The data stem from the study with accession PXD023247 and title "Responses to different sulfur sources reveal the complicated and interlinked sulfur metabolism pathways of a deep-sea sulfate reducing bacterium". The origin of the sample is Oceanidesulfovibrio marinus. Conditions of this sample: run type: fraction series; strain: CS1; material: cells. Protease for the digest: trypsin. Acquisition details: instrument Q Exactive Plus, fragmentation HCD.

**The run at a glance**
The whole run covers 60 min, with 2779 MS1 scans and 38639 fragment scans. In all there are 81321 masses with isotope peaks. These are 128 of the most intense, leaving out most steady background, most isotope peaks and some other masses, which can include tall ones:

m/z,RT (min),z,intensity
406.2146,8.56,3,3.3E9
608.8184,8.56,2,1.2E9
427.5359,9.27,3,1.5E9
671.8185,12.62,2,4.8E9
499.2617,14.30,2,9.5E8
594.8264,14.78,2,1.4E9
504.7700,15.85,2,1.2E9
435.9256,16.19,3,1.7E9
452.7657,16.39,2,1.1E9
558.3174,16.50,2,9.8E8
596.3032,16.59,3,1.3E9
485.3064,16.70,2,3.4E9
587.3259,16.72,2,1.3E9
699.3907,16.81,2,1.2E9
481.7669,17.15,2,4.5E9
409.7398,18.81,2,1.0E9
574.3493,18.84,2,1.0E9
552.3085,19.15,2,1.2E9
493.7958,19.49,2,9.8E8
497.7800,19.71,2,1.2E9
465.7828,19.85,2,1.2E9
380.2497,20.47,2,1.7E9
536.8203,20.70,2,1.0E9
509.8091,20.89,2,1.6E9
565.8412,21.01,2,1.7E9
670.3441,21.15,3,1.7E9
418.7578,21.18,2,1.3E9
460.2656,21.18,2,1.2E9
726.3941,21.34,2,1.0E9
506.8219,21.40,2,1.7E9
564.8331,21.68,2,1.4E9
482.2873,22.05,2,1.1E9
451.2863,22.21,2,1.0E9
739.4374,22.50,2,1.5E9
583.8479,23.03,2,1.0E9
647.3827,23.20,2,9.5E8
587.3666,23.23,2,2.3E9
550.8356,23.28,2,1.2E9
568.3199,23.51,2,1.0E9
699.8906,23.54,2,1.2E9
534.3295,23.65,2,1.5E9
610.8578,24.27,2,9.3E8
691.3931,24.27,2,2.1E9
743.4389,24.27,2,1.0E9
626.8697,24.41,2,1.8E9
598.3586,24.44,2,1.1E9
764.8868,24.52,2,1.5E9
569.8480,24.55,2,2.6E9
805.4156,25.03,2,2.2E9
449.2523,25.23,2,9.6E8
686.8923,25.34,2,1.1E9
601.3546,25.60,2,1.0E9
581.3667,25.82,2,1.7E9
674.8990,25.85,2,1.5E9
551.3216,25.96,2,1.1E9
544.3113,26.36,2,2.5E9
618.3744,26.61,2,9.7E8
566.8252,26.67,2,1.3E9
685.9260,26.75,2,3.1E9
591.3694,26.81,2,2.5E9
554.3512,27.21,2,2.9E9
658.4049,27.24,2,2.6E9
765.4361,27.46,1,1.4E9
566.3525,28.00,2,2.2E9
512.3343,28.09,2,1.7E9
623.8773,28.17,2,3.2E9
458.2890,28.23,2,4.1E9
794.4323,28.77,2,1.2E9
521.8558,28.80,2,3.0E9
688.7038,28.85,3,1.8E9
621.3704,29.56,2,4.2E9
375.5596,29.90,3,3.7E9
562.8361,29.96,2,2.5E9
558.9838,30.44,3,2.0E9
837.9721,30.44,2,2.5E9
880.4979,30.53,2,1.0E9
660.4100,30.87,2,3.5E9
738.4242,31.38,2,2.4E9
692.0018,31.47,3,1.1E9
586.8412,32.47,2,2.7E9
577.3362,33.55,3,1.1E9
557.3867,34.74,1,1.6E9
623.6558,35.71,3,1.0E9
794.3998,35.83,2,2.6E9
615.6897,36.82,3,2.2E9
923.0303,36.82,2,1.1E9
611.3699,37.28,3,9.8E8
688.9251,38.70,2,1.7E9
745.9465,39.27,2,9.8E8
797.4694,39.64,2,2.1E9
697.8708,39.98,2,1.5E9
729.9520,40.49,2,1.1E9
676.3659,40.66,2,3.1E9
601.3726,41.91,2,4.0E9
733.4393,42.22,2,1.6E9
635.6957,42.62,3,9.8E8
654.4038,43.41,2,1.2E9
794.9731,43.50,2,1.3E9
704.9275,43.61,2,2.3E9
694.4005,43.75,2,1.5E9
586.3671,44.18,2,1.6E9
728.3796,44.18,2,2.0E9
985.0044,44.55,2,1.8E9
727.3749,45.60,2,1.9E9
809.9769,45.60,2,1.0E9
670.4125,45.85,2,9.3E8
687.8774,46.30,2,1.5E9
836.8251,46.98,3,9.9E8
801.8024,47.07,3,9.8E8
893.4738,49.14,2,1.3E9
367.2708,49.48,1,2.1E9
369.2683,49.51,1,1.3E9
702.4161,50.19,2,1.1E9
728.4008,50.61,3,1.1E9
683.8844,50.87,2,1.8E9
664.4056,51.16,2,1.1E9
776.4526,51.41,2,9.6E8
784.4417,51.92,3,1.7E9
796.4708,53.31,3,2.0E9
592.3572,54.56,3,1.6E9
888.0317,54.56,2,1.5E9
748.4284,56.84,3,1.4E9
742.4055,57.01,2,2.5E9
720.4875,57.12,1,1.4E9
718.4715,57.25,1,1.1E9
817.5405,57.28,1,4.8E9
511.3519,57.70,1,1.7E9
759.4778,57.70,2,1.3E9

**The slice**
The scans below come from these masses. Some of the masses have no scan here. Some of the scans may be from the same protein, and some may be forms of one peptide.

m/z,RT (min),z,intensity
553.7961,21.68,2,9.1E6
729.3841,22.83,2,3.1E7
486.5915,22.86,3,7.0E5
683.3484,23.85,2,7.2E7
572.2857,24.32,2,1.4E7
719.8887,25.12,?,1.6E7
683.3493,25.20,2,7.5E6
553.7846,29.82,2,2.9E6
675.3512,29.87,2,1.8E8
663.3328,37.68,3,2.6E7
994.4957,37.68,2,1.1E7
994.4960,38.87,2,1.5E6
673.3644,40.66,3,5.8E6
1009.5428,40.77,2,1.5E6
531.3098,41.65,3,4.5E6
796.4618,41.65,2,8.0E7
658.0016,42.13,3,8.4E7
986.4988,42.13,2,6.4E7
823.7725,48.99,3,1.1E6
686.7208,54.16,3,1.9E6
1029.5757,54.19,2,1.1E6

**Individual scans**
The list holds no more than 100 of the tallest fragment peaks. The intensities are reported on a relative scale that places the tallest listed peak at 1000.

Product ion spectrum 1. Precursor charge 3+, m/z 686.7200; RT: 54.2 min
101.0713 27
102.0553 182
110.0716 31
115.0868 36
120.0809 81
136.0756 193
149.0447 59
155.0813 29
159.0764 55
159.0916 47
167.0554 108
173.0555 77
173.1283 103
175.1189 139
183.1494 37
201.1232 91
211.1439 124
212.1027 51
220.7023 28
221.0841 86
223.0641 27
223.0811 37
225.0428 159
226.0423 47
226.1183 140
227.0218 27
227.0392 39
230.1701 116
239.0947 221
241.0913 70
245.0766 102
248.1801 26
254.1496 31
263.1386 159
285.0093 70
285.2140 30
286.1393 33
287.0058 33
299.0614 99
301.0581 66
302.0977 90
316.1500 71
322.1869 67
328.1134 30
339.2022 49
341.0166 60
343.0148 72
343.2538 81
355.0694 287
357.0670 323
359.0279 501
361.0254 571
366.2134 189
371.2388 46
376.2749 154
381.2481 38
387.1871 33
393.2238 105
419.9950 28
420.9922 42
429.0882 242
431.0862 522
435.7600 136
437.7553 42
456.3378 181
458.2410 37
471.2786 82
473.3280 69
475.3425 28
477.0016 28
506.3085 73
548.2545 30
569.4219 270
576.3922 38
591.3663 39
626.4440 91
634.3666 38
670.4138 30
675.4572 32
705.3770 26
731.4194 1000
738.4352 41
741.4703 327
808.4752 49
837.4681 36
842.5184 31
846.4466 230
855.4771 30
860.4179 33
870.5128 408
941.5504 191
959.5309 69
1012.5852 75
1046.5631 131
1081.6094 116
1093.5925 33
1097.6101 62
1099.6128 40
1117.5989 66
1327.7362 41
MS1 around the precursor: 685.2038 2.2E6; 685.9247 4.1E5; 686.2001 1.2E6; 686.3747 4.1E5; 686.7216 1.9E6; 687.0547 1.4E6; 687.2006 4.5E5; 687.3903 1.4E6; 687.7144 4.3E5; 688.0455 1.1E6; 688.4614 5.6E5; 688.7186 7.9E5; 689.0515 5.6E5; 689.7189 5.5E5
Suggested sequence: [TMT6plex]-ILIGDEAASLDPQIAFR, probability 99%
From: Zinc finger/thioredoxin putative domain-containing protein (DQK91_14990, A0A6P1ZGJ0)
Interpreted peaks:
y6	731.4194
b6	870.5128
b5	741.4703
b3	569.4219
y7	846.4466
b7	941.5504
y6(2+)	366.2134
immonium E	102.0553
b2	456.3378
y1	175.1189
y9	1046.5631
cleaved tag	230.1701
b9-18	1081.6094
y3	393.2238
b4	626.4440
int(GDE)	302.0977
b1	343.2538
immonium F	120.0809
b8	1012.5852
y4	506.3085
int(SLD)	316.1500
y8	959.5309
y2	322.1869
y10	1117.5989
int(PQI)	339.2022
b11	1327.7362
b9	1099.6128
y5	634.3666
int(IGD)	286.1393
int(ASLD)	387.1871
a6	842.5184
immonium Q	101.0713

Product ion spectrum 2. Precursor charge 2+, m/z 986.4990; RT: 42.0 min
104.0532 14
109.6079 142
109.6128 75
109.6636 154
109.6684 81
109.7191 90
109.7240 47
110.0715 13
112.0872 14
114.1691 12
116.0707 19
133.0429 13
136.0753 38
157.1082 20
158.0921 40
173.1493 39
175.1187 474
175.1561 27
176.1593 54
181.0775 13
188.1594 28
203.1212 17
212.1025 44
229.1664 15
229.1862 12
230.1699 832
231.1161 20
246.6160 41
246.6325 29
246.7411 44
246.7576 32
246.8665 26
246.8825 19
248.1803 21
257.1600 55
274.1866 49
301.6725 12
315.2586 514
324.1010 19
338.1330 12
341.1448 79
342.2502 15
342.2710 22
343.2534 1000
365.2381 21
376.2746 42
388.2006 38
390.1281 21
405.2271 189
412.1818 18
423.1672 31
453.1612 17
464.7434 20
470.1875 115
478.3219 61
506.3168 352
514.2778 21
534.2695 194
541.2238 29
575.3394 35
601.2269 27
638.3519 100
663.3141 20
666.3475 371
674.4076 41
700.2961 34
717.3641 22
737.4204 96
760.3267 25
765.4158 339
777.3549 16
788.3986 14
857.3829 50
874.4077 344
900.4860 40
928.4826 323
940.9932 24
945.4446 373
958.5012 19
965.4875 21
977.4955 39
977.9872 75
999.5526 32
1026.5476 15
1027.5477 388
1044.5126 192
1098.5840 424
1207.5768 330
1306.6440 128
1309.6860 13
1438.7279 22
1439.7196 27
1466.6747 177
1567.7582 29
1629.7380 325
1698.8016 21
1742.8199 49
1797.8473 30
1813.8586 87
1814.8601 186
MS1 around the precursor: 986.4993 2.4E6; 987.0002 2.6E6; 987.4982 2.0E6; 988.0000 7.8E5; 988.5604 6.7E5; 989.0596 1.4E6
Suggested sequence: [TMT6plex]-IYC[Carbamidomethyl]VYVAPNEEMVR, probability 99%
From: DUF4242 domain-containing protein (DQK91_01480, A0A6P1ZKZ9)
Interpreted peaks:
b1	343.2534
cleaved tag	230.1699
a1	315.2586
y1	175.1187
b7	1098.5840
b6	1027.5477
y8	945.4446
b3	666.3475
b2	506.3168
y7	874.4077
b4	765.4158
y10	1207.5768
y13	1629.7380
b5	928.4826
y4	534.2695
y9	1044.5126
y3	405.2271
y12	1466.6747
y11	1306.6440
int(PNEE)	470.1875
a3	638.3519
a4	737.4204
int(PNE)	341.1448
parent-17(2+)	977.9872
a2	478.3219
y2-17	257.1600
y7-17	857.3829
y2	274.1866
int(PN)	212.1025
a5	900.4860
y1-17	158.0921
parent-18(2+)	977.4955
immonium Y	136.0753
y3-17	388.2006
int(PNEEMV)	700.2961
a6	999.5526
int(YC[Carbamidomethyl]V)	423.1672
b11	1567.7582
b10 iso1	1439.7196
int(PNEEM)	601.2269
y6-17	760.3267
b10	1438.7279
b12	1698.8016
y5	663.3141
y1-18	157.1082
int(MV)	231.1161
int(YC[Carbamidomethyl])	324.1010
int(APNE)	412.1818
int(MV-28)	203.1212
y6	777.3549
immonium R-17	112.0872
immonium M	104.0532
immonium C(cam)	133.0429
b9	1309.6860

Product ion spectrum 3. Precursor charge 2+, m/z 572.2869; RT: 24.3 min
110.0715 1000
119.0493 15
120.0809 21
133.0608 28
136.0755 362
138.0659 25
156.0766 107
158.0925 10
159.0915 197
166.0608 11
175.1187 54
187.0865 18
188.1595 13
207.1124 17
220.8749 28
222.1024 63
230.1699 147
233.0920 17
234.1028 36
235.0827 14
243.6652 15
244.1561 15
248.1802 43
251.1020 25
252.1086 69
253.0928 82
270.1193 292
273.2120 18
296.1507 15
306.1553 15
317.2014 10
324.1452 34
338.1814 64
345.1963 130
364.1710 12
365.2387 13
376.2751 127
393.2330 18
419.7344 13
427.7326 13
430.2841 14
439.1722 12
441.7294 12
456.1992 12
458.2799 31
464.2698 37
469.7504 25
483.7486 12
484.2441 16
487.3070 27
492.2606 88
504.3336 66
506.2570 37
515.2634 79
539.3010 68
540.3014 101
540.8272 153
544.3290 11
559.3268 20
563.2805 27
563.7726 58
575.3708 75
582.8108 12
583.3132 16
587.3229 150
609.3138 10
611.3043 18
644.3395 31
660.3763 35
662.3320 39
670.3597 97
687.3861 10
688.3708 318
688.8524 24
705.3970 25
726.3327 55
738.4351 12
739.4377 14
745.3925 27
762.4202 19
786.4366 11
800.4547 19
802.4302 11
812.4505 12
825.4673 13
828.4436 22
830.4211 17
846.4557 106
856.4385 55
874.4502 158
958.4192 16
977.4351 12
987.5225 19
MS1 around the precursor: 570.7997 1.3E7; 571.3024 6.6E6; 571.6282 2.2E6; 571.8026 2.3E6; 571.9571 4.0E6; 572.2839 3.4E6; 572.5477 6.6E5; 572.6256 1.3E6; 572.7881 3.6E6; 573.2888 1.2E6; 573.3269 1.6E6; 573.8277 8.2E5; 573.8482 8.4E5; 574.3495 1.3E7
Suggested sequence: [TMT6plex]-DLETWHN, probability 98%
From: Class I SAM-dependent methyltransferase (E8L03_08670, A0ABX6NEI6)
Interpreted peaks:
immonium H	110.0715
b4	688.3708
y2	270.1193
immonium W	159.0915
b5	874.4502
b3	587.3229
cleaved tag	230.1699
b1	345.1963
a5	846.4557
b4-18	670.3597
y2-17	253.0928
y2-18	252.1086
parent-17(2+)	563.7726
b5-18	856.4385
b6(2+)	506.2570
a4	660.3763
int(WH)	324.1452
b2	458.2799
y1	133.0608
parent-18(2+)	563.2805
a3	559.3268
int(WH-28)	296.1507
a2	430.2841
y3-17	439.1722
y3	456.1992
a1	317.2014

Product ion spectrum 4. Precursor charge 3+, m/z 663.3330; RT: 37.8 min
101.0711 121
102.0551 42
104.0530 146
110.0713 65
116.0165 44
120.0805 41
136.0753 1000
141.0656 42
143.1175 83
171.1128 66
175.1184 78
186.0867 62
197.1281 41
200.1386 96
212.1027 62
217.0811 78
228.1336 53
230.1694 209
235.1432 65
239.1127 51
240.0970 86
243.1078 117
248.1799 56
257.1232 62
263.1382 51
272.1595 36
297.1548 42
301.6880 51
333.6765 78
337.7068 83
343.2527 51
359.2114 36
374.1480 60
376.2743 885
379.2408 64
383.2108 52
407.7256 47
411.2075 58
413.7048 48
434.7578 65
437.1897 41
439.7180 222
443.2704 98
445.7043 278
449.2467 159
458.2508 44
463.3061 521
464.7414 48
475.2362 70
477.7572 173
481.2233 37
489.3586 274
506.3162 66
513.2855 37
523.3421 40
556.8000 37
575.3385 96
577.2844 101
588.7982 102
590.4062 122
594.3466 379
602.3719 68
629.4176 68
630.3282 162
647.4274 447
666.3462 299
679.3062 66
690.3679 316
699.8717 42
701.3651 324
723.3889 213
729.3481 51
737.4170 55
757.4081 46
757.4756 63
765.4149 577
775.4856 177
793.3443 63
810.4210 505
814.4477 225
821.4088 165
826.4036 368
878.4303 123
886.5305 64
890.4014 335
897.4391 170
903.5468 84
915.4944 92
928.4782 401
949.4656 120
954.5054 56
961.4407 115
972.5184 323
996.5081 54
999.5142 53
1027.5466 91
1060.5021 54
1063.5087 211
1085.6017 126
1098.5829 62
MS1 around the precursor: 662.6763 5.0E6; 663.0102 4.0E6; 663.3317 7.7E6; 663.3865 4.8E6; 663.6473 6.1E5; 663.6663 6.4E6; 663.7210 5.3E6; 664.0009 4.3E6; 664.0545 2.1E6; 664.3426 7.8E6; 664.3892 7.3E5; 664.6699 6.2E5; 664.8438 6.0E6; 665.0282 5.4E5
Relative to scan 2, the neutral mass is about 15.99 Da heavier. Shared peaks include that scan's b1, b2, b3, b4, b5, b6, b7 and y1. Moved by the same mass: scan 2's y5 to 679.3062, y6 to 793.3443, y7 to 890.4014, y8 to 961.4407, y9 to 1060.5021.
Suggested sequence: [TMT6plex]-IYC[Carbamidomethyl]VYVAPNEEM[Oxidation]VR, probability 99%
From: DUF4242 domain-containing protein (DQK91_01480, A0A6P1ZKZ9)
Interpreted peaks:
immonium Y	136.0753
b4	765.4149
b5	928.4782
y7-64	826.4036
y7	890.4014
b3	666.3462
y7(2+)	445.7043
cleaved tag	230.1694
y8-64	897.4391
immonium M	104.0530
y8	961.4407
b6	1027.5466
y1	175.1184
b2	506.3162
y5	679.3062
y6	793.3443
b7	1098.5829
a4	737.4170
y9	1060.5021
y9-64	996.5081
y6-64	729.3481
b1	343.2527
y7-64(2+)	413.7048
immonium E	102.0551
y7-17(2+)	437.1897
y8(2+)	481.2233
Further peaks fit a co-eluting peptide: [TMT6plex]-EVGDAITGIQQGTIK[TMT6plex] [z=3] - y1 376.2743, y2 489.3586, y3 590.4062, b4 630.3282, y4 647.4274, b5 701.3651, y5 775.4856, b6 814.4477, y6 903.5468, b7 915.4944, b8 972.5184, b9 1085.6017

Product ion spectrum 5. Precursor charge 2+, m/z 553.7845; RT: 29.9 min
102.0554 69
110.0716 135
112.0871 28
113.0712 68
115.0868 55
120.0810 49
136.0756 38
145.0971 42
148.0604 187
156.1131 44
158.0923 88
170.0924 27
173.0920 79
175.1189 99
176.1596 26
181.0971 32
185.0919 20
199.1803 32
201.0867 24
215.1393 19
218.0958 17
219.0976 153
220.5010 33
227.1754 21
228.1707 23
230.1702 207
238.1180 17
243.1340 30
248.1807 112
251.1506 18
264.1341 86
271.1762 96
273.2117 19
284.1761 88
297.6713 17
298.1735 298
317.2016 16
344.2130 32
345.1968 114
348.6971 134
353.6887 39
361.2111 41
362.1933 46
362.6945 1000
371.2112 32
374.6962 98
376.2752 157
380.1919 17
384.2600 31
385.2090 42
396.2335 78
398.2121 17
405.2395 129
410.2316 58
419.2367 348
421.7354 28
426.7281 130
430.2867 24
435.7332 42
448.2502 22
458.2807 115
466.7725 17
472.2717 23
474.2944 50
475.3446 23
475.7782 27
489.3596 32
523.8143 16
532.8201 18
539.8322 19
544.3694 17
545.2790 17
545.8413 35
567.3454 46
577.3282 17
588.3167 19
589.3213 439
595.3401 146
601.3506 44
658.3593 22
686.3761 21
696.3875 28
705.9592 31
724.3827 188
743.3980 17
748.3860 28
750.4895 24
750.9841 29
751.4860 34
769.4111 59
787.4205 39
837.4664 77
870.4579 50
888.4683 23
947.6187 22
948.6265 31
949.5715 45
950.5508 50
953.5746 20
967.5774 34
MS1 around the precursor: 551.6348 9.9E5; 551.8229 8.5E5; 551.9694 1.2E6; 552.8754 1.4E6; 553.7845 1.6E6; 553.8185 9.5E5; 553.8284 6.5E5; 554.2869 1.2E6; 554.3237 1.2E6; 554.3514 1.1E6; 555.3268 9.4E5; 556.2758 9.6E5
Suggested sequence: [TMT6plex]-MIDPTTAE, probability 99%
From: DUF4242 domain-containing protein (DQK91_01480, A0A6P1ZKZ9)
Interpreted peaks:
b3	589.3213
cleaved tag	230.1702
y1	148.0604
y2	219.0976
immonium E	102.0554
b5-18	769.4111
b6-18	870.4579
b2	474.2944
b1	361.2111
b5	787.4205
y2-18	201.0867
b6	888.4683
b4	686.3761

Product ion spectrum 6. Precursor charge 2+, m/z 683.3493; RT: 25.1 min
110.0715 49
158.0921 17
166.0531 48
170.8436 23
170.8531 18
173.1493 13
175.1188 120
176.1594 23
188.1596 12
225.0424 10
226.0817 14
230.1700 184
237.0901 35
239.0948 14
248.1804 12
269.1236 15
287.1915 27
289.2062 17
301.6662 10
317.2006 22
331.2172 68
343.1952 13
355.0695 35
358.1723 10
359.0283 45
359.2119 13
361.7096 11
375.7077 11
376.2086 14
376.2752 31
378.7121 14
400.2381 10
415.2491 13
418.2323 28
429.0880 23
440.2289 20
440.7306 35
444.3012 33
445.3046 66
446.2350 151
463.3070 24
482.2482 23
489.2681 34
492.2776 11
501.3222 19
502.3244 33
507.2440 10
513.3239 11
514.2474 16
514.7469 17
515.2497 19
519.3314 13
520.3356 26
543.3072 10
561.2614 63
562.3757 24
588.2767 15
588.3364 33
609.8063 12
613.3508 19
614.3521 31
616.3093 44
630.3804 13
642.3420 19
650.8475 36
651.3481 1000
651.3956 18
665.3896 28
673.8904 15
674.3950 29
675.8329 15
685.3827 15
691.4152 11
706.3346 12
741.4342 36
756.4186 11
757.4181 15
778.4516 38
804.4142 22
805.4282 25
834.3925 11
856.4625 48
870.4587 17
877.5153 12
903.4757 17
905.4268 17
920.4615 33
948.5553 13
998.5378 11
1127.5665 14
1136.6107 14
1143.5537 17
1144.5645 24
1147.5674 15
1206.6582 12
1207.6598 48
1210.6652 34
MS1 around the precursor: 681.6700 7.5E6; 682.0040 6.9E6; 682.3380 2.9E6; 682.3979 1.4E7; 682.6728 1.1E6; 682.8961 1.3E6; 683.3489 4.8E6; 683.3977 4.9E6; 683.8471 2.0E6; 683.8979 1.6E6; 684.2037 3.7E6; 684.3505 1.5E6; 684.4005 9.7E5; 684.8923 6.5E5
Suggested sequence: [TMT6plex]-SM[Oxidation]LLDDAAER, probability 90%
From: Class I SAM-dependent methyltransferase (E8L03_08670, A0ABX6NEI6)
Interpreted peaks:
parent-64(2+)	651.3481
cleaved tag	230.1700
y4	446.2350
y1	175.1188
y5	561.2614
b6-64	856.4625
b5-64	741.4342
b6	920.4615
b5	805.4282
b1	317.2006
a1	289.2062
y1-17	158.0921
b3-64	513.3239
b8-64	998.5378
b2-64	400.2381
y3-17	358.1723

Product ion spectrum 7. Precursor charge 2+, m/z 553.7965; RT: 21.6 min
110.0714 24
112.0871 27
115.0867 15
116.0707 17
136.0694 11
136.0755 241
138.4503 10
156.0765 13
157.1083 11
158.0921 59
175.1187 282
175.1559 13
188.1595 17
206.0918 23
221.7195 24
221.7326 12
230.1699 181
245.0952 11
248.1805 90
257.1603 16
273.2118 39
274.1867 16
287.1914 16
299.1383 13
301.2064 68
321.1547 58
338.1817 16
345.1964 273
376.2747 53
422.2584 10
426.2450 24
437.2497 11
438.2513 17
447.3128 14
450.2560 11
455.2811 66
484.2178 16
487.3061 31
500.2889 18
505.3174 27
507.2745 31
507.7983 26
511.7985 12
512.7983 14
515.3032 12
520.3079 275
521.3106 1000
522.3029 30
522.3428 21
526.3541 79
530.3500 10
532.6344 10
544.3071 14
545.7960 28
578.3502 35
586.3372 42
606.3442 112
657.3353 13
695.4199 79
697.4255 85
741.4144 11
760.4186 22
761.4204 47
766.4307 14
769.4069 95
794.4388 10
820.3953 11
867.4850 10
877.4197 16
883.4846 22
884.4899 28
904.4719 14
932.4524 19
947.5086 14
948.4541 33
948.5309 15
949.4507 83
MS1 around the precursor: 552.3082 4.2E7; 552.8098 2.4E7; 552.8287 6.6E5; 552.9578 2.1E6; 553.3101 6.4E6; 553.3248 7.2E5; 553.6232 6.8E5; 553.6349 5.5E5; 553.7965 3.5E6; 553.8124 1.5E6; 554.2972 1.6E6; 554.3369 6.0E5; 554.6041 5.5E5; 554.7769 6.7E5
Suggested sequence: [TMT6plex]-GYGVYYR, probability 99%
From: Zinc finger/thioredoxin putative domain-containing protein (DQK91_14990, A0A6P1ZGJ0)
Interpreted peaks:
y1	175.1187
immonium Y	136.0755
cleaved tag	230.1699
b4	606.3442
b5	769.4069
y1-17	158.0921
y2-17	321.1547
a4	578.3502
b3	507.2745
immonium R-17	112.0871
y3-17	484.2178
b1	287.1914
y2	338.1817
y5	657.3353
y1-18	157.1083
y6	820.3953
b2	450.2560
a5	741.4144
a2	422.2584

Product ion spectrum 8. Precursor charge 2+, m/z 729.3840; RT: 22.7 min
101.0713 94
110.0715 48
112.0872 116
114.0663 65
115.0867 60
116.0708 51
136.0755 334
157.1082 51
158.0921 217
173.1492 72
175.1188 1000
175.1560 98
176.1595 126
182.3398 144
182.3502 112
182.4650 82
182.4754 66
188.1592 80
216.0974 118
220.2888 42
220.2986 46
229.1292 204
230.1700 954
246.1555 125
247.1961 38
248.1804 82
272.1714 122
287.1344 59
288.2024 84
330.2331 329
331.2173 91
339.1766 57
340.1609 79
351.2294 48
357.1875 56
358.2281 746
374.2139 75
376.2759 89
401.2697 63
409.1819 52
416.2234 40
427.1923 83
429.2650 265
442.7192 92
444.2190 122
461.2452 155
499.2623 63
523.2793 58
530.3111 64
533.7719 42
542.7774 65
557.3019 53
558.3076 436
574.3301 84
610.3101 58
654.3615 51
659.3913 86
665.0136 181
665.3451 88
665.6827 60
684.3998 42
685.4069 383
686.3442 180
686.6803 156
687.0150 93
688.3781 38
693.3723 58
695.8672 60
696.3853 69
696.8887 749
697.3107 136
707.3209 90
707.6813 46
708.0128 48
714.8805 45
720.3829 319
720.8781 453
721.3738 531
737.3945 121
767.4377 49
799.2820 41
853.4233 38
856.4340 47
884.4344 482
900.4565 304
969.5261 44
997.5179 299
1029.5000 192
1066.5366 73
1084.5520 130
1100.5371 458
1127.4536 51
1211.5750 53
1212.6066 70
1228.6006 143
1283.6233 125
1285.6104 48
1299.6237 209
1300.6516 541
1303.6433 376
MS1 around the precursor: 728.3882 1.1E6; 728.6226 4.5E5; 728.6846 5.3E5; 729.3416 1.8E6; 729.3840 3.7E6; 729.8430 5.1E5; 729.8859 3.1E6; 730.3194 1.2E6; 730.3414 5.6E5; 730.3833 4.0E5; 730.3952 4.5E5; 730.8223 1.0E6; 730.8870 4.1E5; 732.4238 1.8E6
Suggested sequence: [TMT6plex]-QAEYYISQAR, probability 99%
From: Zinc finger/thioredoxin putative domain-containing protein (DQK91_14990, A0A6P1ZGJ0)
Interpreted peaks:
y1	175.1188
cleaved tag	230.1700
b1	358.2281
b4	721.3738
b5	884.4344
y9	1100.5371
parent-18(2+) iso1	720.8781
b3	558.3076
immonium Y	136.0755
a1	330.2331
parent-18(2+)	720.3829
y7	900.4565
b6	997.5179
b2	429.2650
y1-17	158.0921
y2-17	229.1292
y8	1029.5000
y4	461.2452
b7	1084.5520
y2	246.1555
y4-17	444.2190
y6	737.3945
int(SQ)	216.0974
immonium R-17	112.0872
immonium Q	101.0713
y5	574.3301
y3	374.2139
b7-18	1066.5366
b8	1212.6066
a3	530.3111
a2	401.2697
int(SQA)	287.1344
a4	693.3723
y3-17	357.1875
y5-17	557.3019
y1-18	157.1082
a5	856.4340
a6	969.5261

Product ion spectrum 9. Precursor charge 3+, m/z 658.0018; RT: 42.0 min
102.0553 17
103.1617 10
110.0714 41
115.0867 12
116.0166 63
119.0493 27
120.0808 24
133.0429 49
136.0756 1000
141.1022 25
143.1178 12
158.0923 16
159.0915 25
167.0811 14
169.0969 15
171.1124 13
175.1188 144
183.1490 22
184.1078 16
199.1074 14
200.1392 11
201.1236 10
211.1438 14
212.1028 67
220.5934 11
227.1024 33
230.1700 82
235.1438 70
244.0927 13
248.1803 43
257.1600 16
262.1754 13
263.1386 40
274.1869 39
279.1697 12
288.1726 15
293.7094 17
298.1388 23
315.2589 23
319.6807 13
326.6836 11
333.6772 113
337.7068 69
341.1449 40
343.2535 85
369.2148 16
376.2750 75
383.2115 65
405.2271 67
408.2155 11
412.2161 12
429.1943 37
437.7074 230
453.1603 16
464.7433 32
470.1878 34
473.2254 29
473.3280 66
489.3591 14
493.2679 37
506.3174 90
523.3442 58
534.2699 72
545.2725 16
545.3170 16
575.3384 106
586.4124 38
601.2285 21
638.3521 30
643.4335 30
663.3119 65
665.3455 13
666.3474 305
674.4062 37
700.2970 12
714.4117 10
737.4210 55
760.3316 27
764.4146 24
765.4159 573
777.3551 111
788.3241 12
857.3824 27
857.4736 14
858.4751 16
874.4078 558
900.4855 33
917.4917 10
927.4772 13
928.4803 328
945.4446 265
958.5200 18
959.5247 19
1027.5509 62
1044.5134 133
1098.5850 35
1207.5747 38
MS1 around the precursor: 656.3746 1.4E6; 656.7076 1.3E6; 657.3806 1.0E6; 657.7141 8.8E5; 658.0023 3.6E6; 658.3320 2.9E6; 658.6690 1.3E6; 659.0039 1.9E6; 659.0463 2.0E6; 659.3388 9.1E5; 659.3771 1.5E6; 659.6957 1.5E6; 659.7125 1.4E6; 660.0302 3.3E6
The same neutral mass as scan 2, at another charge and at about the same time. Shared peaks include that scan's y3, y4, y5, y6, y7, y8, y9 and y10.
Suggested sequence: [TMT6plex]-IYC[Carbamidomethyl]VYVAPNEEMVR, probability 99%
From: DUF4242 domain-containing protein (DQK91_01480, A0A6P1ZKZ9)
Interpreted peaks:
immonium Y	136.0756
b4	765.4159
y7	874.4078
b5	928.4803
b3	666.3474
y8	945.4446
y7(2+)	437.7074
y1	175.1188
y9	1044.5134
y6	777.3551
b2	506.3174
b1	343.2535
cleaved tag	230.1700
y4	534.2699
int(VY-28)	235.1438
int(PN)	212.1028
y3	405.2271
y5	663.3119
b6	1027.5509
a4	737.4210
immonium C(cam)	133.0429
int(VY)	263.1386
int(PNE)	341.1449
y2	274.1869
y10	1207.5747
y7-17(2+)	429.1943
b7	1098.5850
int(PNEE)	470.1878
a5	900.4855
a3	638.3521
y8(2+)	473.2254
y6-17	760.3316
y7-17	857.3824
int(AP-28)	141.1022
a1	315.2589
int(PNEEM)	601.2285
immonium E	102.0553
int(PN-28)	184.1078
y1-17	158.0923
y2-17	257.1600
int(AP)	169.0969
int(VA)	171.1124
int(NE)	244.0927
int(PNEEMV)	700.2970
int(VA-28)	143.1178

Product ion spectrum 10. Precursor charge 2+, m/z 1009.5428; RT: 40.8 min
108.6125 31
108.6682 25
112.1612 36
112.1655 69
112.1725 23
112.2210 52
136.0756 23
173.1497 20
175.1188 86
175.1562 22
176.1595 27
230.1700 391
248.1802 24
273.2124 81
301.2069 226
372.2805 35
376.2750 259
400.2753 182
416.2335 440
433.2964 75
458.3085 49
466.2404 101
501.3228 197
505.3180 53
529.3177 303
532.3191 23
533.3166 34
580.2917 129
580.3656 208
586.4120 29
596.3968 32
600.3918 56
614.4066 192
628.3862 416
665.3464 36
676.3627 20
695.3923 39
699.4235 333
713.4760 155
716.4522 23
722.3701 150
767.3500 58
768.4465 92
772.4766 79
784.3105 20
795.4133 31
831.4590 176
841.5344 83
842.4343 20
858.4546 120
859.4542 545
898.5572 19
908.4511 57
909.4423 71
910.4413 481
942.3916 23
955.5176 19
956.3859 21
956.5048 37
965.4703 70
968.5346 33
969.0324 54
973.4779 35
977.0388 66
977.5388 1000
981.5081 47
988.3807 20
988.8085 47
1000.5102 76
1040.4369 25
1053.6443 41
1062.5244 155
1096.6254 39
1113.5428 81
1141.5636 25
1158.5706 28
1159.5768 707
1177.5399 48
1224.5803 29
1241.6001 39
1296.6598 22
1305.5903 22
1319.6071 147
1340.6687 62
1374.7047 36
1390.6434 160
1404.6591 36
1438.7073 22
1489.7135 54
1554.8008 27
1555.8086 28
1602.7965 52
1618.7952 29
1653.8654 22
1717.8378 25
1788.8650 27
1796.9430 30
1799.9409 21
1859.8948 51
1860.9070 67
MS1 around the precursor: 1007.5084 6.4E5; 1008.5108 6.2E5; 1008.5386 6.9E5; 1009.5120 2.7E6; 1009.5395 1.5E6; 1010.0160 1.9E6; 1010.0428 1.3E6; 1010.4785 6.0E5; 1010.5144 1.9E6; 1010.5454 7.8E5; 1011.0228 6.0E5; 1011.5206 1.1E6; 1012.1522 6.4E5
Suggested sequence: [TMT6plex]-AVTIVQGM[Oxidation]DYDFGK[TMT6plex], probability 99%
From: Class I SAM-dependent methyltransferase (E8L03_08670, A0ABX6NEI6)
Interpreted peaks:
parent-64(2+)	977.5388
cleaved tag	230.1700
y1	376.2750
b1	301.2069
y3	580.3656
b3	501.3228
b4	614.4066
b2	400.2753
b5	713.4760
y5	858.4546
b6	841.5344
y8-64	1113.5428
a1	273.2124
y2	433.2964
y10-64	1340.6687
y8	1177.5399
y4	695.3923
b9-64	1096.6254
y9-64	1241.6001
b11-64	1374.7047
y10	1404.6591
a2	372.2805
y6	973.4779
b4-18	596.3968
y12	1618.7952
a4	586.4120
y12-64 iso1	1555.8086
y12-64	1554.8008
immonium Y	136.0756
y13-64	1653.8654
y9	1305.5903
b11	1438.7073
b7	898.5572
Further peaks fit a co-eluting peptide: [TMT6plex]-ADLVAC[Carbamidomethyl]PPGWGC[Carbamidomethyl]EK[TMT6plex] [z=2] - b2 416.2335, y2 505.3180, b3 529.3177, b4 628.3862, y3 665.3464, b5 699.4235, y4 722.3701, b6 859.4542, y5 908.4511, b7 956.5048, y6 965.4703, y7 1062.5244, y8 1159.5768, b10 1296.6598, y9 1319.6071, y10 1390.6434, y11 1489.7135, y12 1602.7965

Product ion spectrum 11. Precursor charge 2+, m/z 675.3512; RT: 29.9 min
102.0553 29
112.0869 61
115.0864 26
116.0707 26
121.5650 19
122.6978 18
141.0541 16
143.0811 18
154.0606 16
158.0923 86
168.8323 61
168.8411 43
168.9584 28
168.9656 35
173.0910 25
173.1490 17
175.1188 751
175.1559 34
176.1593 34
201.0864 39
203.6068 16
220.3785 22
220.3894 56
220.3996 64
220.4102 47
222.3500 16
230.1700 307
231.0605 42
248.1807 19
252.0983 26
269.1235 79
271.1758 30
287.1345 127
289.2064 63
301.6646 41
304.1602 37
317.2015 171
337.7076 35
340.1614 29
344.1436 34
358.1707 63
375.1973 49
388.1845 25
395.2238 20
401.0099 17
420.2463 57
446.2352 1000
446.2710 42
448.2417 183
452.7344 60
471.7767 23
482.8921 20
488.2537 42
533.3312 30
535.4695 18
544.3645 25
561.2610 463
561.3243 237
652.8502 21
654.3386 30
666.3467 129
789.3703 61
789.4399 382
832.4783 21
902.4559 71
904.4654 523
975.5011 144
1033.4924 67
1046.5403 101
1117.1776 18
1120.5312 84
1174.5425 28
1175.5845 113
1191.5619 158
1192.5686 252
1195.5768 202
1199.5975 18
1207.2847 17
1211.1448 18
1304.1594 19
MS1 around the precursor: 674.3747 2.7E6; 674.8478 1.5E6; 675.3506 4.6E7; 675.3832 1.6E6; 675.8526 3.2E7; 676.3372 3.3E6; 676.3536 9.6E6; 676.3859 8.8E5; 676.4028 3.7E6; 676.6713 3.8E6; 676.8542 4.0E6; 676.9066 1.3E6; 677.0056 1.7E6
Against scan 6, the neutral mass is about 16.00 Da lighter. Recurring here: that scan's b1, y1, y4 and y5. Moved by the same mass: that scan's b5 to 789.4399, b6 to 904.4654.
Suggested sequence: [TMT6plex]-SMLLDDAAER, probability 99%
From: Class I SAM-dependent methyltransferase (E8L03_08670, A0ABX6NEI6)
Interpreted peaks:
y4	446.2352
y1	175.1188
b6	904.4654
y5	561.2610
b5	789.4399
cleaved tag	230.1700
b3	561.3243
b2	448.2417
b1	317.2015
b7	975.5011
parent-18(2+)	666.3467
y2-17	287.1345
b9	1175.5845
b8	1046.5403
y1-17	158.0923
y8	902.4559
y9	1033.4924
y3-17	358.1707
a1	289.2064
immonium R-17	112.0869
y7	789.3703
a2	420.2463
y3	375.1973
int(DD)	231.0605
int(AE)	201.0864
y2	304.1602
int(LDD)	344.1436
a3	533.3312
immonium E	102.0553
int(AA-28)	115.0864
int(AE-28)	173.0910
int(AA)	143.0811

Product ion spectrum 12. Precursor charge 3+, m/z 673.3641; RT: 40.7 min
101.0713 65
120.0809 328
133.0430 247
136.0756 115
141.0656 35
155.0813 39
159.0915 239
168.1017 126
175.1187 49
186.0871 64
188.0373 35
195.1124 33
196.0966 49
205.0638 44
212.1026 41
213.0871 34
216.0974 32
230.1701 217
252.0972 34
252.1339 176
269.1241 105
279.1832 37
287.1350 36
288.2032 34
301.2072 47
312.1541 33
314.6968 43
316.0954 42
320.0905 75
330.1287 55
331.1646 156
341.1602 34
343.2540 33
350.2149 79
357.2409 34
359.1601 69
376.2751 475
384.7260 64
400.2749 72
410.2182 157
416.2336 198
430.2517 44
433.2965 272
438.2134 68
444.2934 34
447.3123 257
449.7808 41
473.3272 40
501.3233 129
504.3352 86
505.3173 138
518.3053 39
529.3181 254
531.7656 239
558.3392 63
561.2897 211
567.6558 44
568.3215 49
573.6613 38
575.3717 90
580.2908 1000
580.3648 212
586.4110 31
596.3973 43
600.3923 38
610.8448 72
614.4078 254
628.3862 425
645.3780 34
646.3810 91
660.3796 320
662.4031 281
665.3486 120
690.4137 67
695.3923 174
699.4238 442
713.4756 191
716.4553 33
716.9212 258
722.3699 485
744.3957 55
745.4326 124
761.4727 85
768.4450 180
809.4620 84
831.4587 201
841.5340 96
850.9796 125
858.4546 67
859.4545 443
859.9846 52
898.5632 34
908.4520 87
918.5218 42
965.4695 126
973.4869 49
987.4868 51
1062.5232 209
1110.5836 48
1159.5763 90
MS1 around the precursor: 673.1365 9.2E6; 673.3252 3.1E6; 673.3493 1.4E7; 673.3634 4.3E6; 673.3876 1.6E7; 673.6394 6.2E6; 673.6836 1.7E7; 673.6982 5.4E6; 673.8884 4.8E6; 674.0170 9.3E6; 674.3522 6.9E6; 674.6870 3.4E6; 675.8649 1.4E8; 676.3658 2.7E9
Same neutral mass as scan 10, in a different charge state and at about the same time. The peaks in common include scan 10's b6, b7, y1, y2, y3, y4, y5 and y6.
Suggested sequence: [TMT6plex]-AVTIVQGM[Oxidation]DYDFGK[TMT6plex], probability 99%
From: Class I SAM-dependent methyltransferase (E8L03_08670, A0ABX6NEI6)
Interpreted peaks:
y1	376.2751
immonium F	120.0809
y2	433.2965
b4	614.4078
cleaved tag	230.1701
y3	580.3648
b5	713.4756
y4	695.3923
b3	501.3233
immonium Y	136.0756
b6	841.5340
int(GM[Oxidation]D)	320.0905
b2	400.2749
y5	858.4546
immonium Q	101.0713
y6	973.4869
b1	301.2072
b4-18	596.3973
a3	473.3272
b7	898.5632
a4	586.4110
Further peaks fit a co-eluting peptide: [TMT6plex]-ADLVAC[Carbamidomethyl]PPGWGC[Carbamidomethyl]EK[TMT6plex] [z=3] - b2 416.2336, y2 505.3173, b3 529.3181, b4 628.3862, y3 665.3486, b5 699.4238, y4 722.3699, b6 859.4545, y5 908.4520, y6 965.4695, y7 1062.5232, b9 1110.5836, y8 1159.5763

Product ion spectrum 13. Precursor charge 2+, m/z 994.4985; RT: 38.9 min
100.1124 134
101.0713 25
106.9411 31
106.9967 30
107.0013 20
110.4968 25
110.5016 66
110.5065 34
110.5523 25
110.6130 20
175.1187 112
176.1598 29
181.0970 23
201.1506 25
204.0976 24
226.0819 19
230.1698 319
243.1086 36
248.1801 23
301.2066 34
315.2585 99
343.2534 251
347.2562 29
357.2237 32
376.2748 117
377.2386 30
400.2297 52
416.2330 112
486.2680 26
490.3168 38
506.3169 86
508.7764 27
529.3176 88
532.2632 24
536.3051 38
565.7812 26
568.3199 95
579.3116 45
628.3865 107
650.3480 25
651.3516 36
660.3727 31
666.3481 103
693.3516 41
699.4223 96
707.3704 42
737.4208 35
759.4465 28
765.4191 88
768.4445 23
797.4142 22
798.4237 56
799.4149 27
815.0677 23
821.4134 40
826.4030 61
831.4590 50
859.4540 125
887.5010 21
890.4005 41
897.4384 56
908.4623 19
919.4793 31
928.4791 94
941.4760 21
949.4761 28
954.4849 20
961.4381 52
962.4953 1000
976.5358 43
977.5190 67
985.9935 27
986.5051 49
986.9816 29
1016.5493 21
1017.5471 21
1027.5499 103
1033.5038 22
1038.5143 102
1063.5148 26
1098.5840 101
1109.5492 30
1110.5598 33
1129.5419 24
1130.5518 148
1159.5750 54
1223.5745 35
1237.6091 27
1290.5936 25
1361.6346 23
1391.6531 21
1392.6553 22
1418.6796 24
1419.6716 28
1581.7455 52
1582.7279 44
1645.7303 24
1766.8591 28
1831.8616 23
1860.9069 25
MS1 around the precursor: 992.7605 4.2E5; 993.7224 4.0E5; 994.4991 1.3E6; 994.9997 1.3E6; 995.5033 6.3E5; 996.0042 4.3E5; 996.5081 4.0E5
The same neutral mass as scan 4, at another charge. Shared peaks include scan 4's b3, b4, b5, b6, b7, y1, y7 and y8.
Suggested sequence: [TMT6plex]-IYC[Carbamidomethyl]VYVAPNEEM[Oxidation]VR, probability 99%
From: DUF4242 domain-containing protein (DQK91_01480, A0A6P1ZKZ9)
Interpreted peaks:
parent-64(2+)	962.4953
cleaved tag	230.1698
b1	343.2534
y1	175.1187
b3	666.3481
b6	1027.5499
b7	1098.5840
a1	315.2585
b5	928.4791
b4	765.4191
b2	506.3169
y7-64	826.4030
y8-64	897.4384
y10-64	1159.5750
y8	961.4381
y7	890.4005
a4	737.4208
y10	1223.5745
y3-64	357.2237
y12-64 iso1	1419.6716
y4-64	486.2680
y13	1645.7303
y12-64	1418.6796

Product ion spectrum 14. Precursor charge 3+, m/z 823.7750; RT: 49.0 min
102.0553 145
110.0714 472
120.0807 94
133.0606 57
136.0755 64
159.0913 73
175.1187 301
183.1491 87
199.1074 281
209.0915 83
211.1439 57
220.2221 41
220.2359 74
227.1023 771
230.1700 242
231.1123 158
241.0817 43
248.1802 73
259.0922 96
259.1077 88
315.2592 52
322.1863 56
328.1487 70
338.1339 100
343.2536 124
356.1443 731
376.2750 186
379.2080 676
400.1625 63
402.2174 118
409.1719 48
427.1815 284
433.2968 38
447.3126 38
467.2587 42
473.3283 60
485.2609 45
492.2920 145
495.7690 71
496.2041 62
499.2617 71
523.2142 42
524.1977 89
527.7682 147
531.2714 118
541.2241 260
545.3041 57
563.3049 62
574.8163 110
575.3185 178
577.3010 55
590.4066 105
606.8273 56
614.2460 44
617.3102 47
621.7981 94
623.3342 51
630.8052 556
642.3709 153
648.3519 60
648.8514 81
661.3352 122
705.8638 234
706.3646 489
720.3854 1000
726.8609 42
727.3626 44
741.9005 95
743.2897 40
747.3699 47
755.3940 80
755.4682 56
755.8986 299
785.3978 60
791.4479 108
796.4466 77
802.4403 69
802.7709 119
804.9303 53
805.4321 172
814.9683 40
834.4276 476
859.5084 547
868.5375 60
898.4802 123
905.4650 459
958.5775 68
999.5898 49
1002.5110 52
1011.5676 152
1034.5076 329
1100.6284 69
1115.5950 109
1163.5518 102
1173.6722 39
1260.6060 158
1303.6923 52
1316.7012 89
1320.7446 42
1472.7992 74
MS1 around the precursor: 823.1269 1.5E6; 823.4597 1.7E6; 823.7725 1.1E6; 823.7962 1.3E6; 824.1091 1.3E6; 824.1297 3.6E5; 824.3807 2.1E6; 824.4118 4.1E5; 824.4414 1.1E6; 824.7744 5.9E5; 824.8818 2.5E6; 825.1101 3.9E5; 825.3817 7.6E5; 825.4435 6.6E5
Suggested sequence: [TMT6plex]-M[Oxidation]NQQLHGVSETMLIPLWAR, probability 99%
From: Class I SAM-dependent methyltransferase (E8L03_08670, A0ABX6NEI6)
Interpreted peaks:
immonium H	110.0714
b14-18(2+)	905.4650
y1	175.1187
cleaved tag	230.1700
y14(2+)	805.4321
y5	642.3709
b7(2+)	527.7682
immonium E	102.0553
parent-64(3+) iso1	802.7709
y11	1316.7012
b5-64	796.4466
y13	1472.7992
immonium W	159.0913
b6(2+)	499.2617
parent-64(3+)	802.4403
y9	1100.6284
y7	868.5375
y10-17(2+)	606.8273
y6	755.4682
b8(2+)	577.3010
y8	999.5898
b4	747.3699
b11-17(2+)	727.3626
b11-18(2+)	726.8609
Further peaks fit a co-eluting peptide: [TMT6plex]-GDNTPAIIHFDVVPGDTLK[TMT6plex] [z=3] - y1 376.2750, b2 402.2174, y3 590.4066, b4 617.3102, b6 785.3978, y6 859.5084, b7 898.4802, y7 958.5775, b8 1011.5676

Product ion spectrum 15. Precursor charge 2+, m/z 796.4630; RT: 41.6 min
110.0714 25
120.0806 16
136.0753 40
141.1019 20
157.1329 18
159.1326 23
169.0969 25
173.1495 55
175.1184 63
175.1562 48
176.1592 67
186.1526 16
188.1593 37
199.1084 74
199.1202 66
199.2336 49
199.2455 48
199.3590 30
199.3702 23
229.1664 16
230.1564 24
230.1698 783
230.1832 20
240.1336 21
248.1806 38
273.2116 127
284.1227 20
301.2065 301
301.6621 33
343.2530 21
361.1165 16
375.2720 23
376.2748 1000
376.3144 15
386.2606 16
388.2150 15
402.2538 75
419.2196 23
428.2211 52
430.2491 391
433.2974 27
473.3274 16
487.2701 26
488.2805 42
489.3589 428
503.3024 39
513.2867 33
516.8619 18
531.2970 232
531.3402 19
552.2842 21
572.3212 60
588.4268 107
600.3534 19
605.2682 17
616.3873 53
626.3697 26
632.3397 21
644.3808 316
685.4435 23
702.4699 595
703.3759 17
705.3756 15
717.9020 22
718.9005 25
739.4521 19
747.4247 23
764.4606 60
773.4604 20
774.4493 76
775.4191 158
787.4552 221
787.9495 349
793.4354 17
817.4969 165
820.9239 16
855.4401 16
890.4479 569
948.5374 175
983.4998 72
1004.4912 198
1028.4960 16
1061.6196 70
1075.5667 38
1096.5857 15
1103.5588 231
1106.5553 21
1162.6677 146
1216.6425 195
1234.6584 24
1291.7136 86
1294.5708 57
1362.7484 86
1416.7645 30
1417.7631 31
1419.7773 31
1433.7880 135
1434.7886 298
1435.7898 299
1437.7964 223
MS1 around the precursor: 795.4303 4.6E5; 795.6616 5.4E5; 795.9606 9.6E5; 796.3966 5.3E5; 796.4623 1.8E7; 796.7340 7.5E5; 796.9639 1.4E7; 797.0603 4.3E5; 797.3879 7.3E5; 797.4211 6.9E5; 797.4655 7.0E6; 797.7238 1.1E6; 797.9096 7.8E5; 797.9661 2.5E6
Suggested sequence: [TMT6plex]-AETLMDNVIK[TMT6plex], probability 99%
From: Zinc finger/thioredoxin putative domain-containing protein (DQK91_14990, A0A6P1ZGJ0)
Interpreted peaks:
y1	376.2748
cleaved tag	230.1698
y4	702.4699
b6	890.4479
y2	489.3589
b2	430.2491
parent-17(2+)	787.9495
b4	644.3808
b1	301.2065
b3	531.2970
b8	1103.5588
parent-18(2+)	787.4552
b7	1004.4912
b9	1216.6425
y6	948.5374
y5	817.4969
b5	775.4191
y8	1162.6677
a1	273.2116
y3	588.4268
y9	1291.7136
a2	402.2538
y7	1061.6196
a4	616.3873
a3	503.3024
a8	1075.5667
b3-18	513.2867
b4-18	626.3697
y4-17	685.4435
a5	747.4247
int(MDN)	361.1165

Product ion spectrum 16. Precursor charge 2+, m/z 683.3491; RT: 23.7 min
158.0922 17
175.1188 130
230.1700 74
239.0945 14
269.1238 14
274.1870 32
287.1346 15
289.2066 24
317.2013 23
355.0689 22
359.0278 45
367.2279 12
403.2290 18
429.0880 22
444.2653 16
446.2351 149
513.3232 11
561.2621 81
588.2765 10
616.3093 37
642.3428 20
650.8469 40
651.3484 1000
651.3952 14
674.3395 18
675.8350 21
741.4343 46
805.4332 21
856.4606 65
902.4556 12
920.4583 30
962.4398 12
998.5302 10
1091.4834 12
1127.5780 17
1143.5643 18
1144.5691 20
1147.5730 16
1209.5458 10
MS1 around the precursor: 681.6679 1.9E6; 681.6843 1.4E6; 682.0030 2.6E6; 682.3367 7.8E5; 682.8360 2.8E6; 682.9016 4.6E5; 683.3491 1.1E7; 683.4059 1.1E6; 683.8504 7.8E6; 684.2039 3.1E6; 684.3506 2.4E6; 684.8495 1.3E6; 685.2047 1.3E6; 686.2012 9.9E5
The same precursor as scan 6. Shared peaks include scan 6's b1, b5, b6, y1, y4 and y5.
Suggested sequence: [TMT6plex]-SM[Oxidation]LLDDAAER, probability 99%
From: Class I SAM-dependent methyltransferase (E8L03_08670, A0ABX6NEI6)
Interpreted peaks:
parent-64(2+)	651.3484
y4	446.2351
y1	175.1188
y5	561.2621
cleaved tag	230.1700
b6-64	856.4606
b5-64	741.4343
b6	920.4583
a1	289.2066
b1	317.2013
b5	805.4332
parent-18(2+)	674.3395
b9-64	1127.5780
y1-17	158.0922
y2-17	287.1346
y8	902.4556
b3-64	513.3232
b8-64	998.5302

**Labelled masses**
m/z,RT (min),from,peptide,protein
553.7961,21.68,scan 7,[TMT6plex]-GYGVYYR,Zinc finger/thioredoxin putative domain-containing protein (A0A6P1ZGJ0)
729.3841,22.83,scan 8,[TMT6plex]-QAEYYISQAR,Zinc finger/thioredoxin putative domain-containing protein (A0A6P1ZGJ0)
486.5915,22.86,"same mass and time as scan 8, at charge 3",[TMT6plex]-QAEYYISQAR,Zinc finger/thioredoxin putative domain-containing protein (A0A6P1ZGJ0)
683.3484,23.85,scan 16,[TMT6plex]-SM[Oxidation]LLDDAAER,Class I SAM-dependent methyltransferase (A0ABX6NEI6)
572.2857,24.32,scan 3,[TMT6plex]-DLETWHN,Class I SAM-dependent methyltransferase (A0ABX6NEI6)
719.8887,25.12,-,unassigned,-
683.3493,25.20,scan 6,[TMT6plex]-SM[Oxidation]LLDDAAER,Class I SAM-dependent methyltransferase (A0ABX6NEI6)
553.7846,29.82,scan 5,[TMT6plex]-MIDPTTAE,DUF4242 domain-containing protein (A0A6P1ZKZ9)
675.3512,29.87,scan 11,[TMT6plex]-SMLLDDAAER,Class I SAM-dependent methyltransferase (A0ABX6NEI6)
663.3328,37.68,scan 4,[TMT6plex]-IYC[Carbamidomethyl]VYVAPNEEM[Oxidation]VR,DUF4242 domain-containing protein (A0A6P1ZKZ9)
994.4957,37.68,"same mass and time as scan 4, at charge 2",[TMT6plex]-IYC[Carbamidomethyl]VYVAPNEEM[Oxidation]VR,DUF4242 domain-containing protein (A0A6P1ZKZ9)
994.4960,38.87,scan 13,[TMT6plex]-IYC[Carbamidomethyl]VYVAPNEEM[Oxidation]VR,DUF4242 domain-containing protein (A0A6P1ZKZ9)
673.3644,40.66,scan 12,[TMT6plex]-AVTIVQGM[Oxidation]DYDFGK[TMT6plex],Class I SAM-dependent methyltransferase (A0ABX6NEI6)
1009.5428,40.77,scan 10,[TMT6plex]-AVTIVQGM[Oxidation]DYDFGK[TMT6plex],Class I SAM-dependent methyltransferase (A0ABX6NEI6)
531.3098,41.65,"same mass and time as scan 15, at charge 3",[TMT6plex]-AETLMDNVIK[TMT6plex],Zinc finger/thioredoxin putative domain-containing protein (A0A6P1ZGJ0)
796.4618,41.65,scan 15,[TMT6plex]-AETLMDNVIK[TMT6plex],Zinc finger/thioredoxin putative domain-containing protein (A0A6P1ZGJ0)
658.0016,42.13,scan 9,[TMT6plex]-IYC[Carbamidomethyl]VYVAPNEEMVR,DUF4242 domain-containing protein (A0A6P1ZKZ9)
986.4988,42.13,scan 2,[TMT6plex]-IYC[Carbamidomethyl]VYVAPNEEMVR,DUF4242 domain-containing protein (A0A6P1ZKZ9)
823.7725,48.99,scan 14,[TMT6plex]-M[Oxidation]NQQLHGVSETMLIPLWAR,Class I SAM-dependent methyltransferase (A0ABX6NEI6)
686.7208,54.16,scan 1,[TMT6plex]-ILIGDEAASLDPQIAFR,Zinc finger/thioredoxin putative domain-containing protein (A0A6P1ZGJ0)
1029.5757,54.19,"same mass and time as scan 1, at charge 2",[TMT6plex]-ILIGDEAASLDPQIAFR,Zinc finger/thioredoxin putative domain-containing protein (A0A6P1ZGJ0)

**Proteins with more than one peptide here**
- Scans 1, 7, 8 and 15: 4 peptides of Zinc finger/thioredoxin putative domain-containing protein (DQK91_14990, A0A6P1ZGJ0). These scans cover residues 94-103, 149-165 and 180-196 of its 206 residues.
- Scans 2, 4, 5, 9 and 13: 2 peptides of DUF4242 domain-containing protein (DQK91_01480, A0A6P1ZKZ9). These scans cover residues 51-64 and 83-90 of its 90 residues.
- Scans 3, 6, 10, 11, 12, 14 and 16: 4 peptides of Class I SAM-dependent methyltransferase (E8L03_08670, A0ABX6NEI6). These scans cover residues 1-19, 35-48, 63-72 and 218-224 of its 268 residues.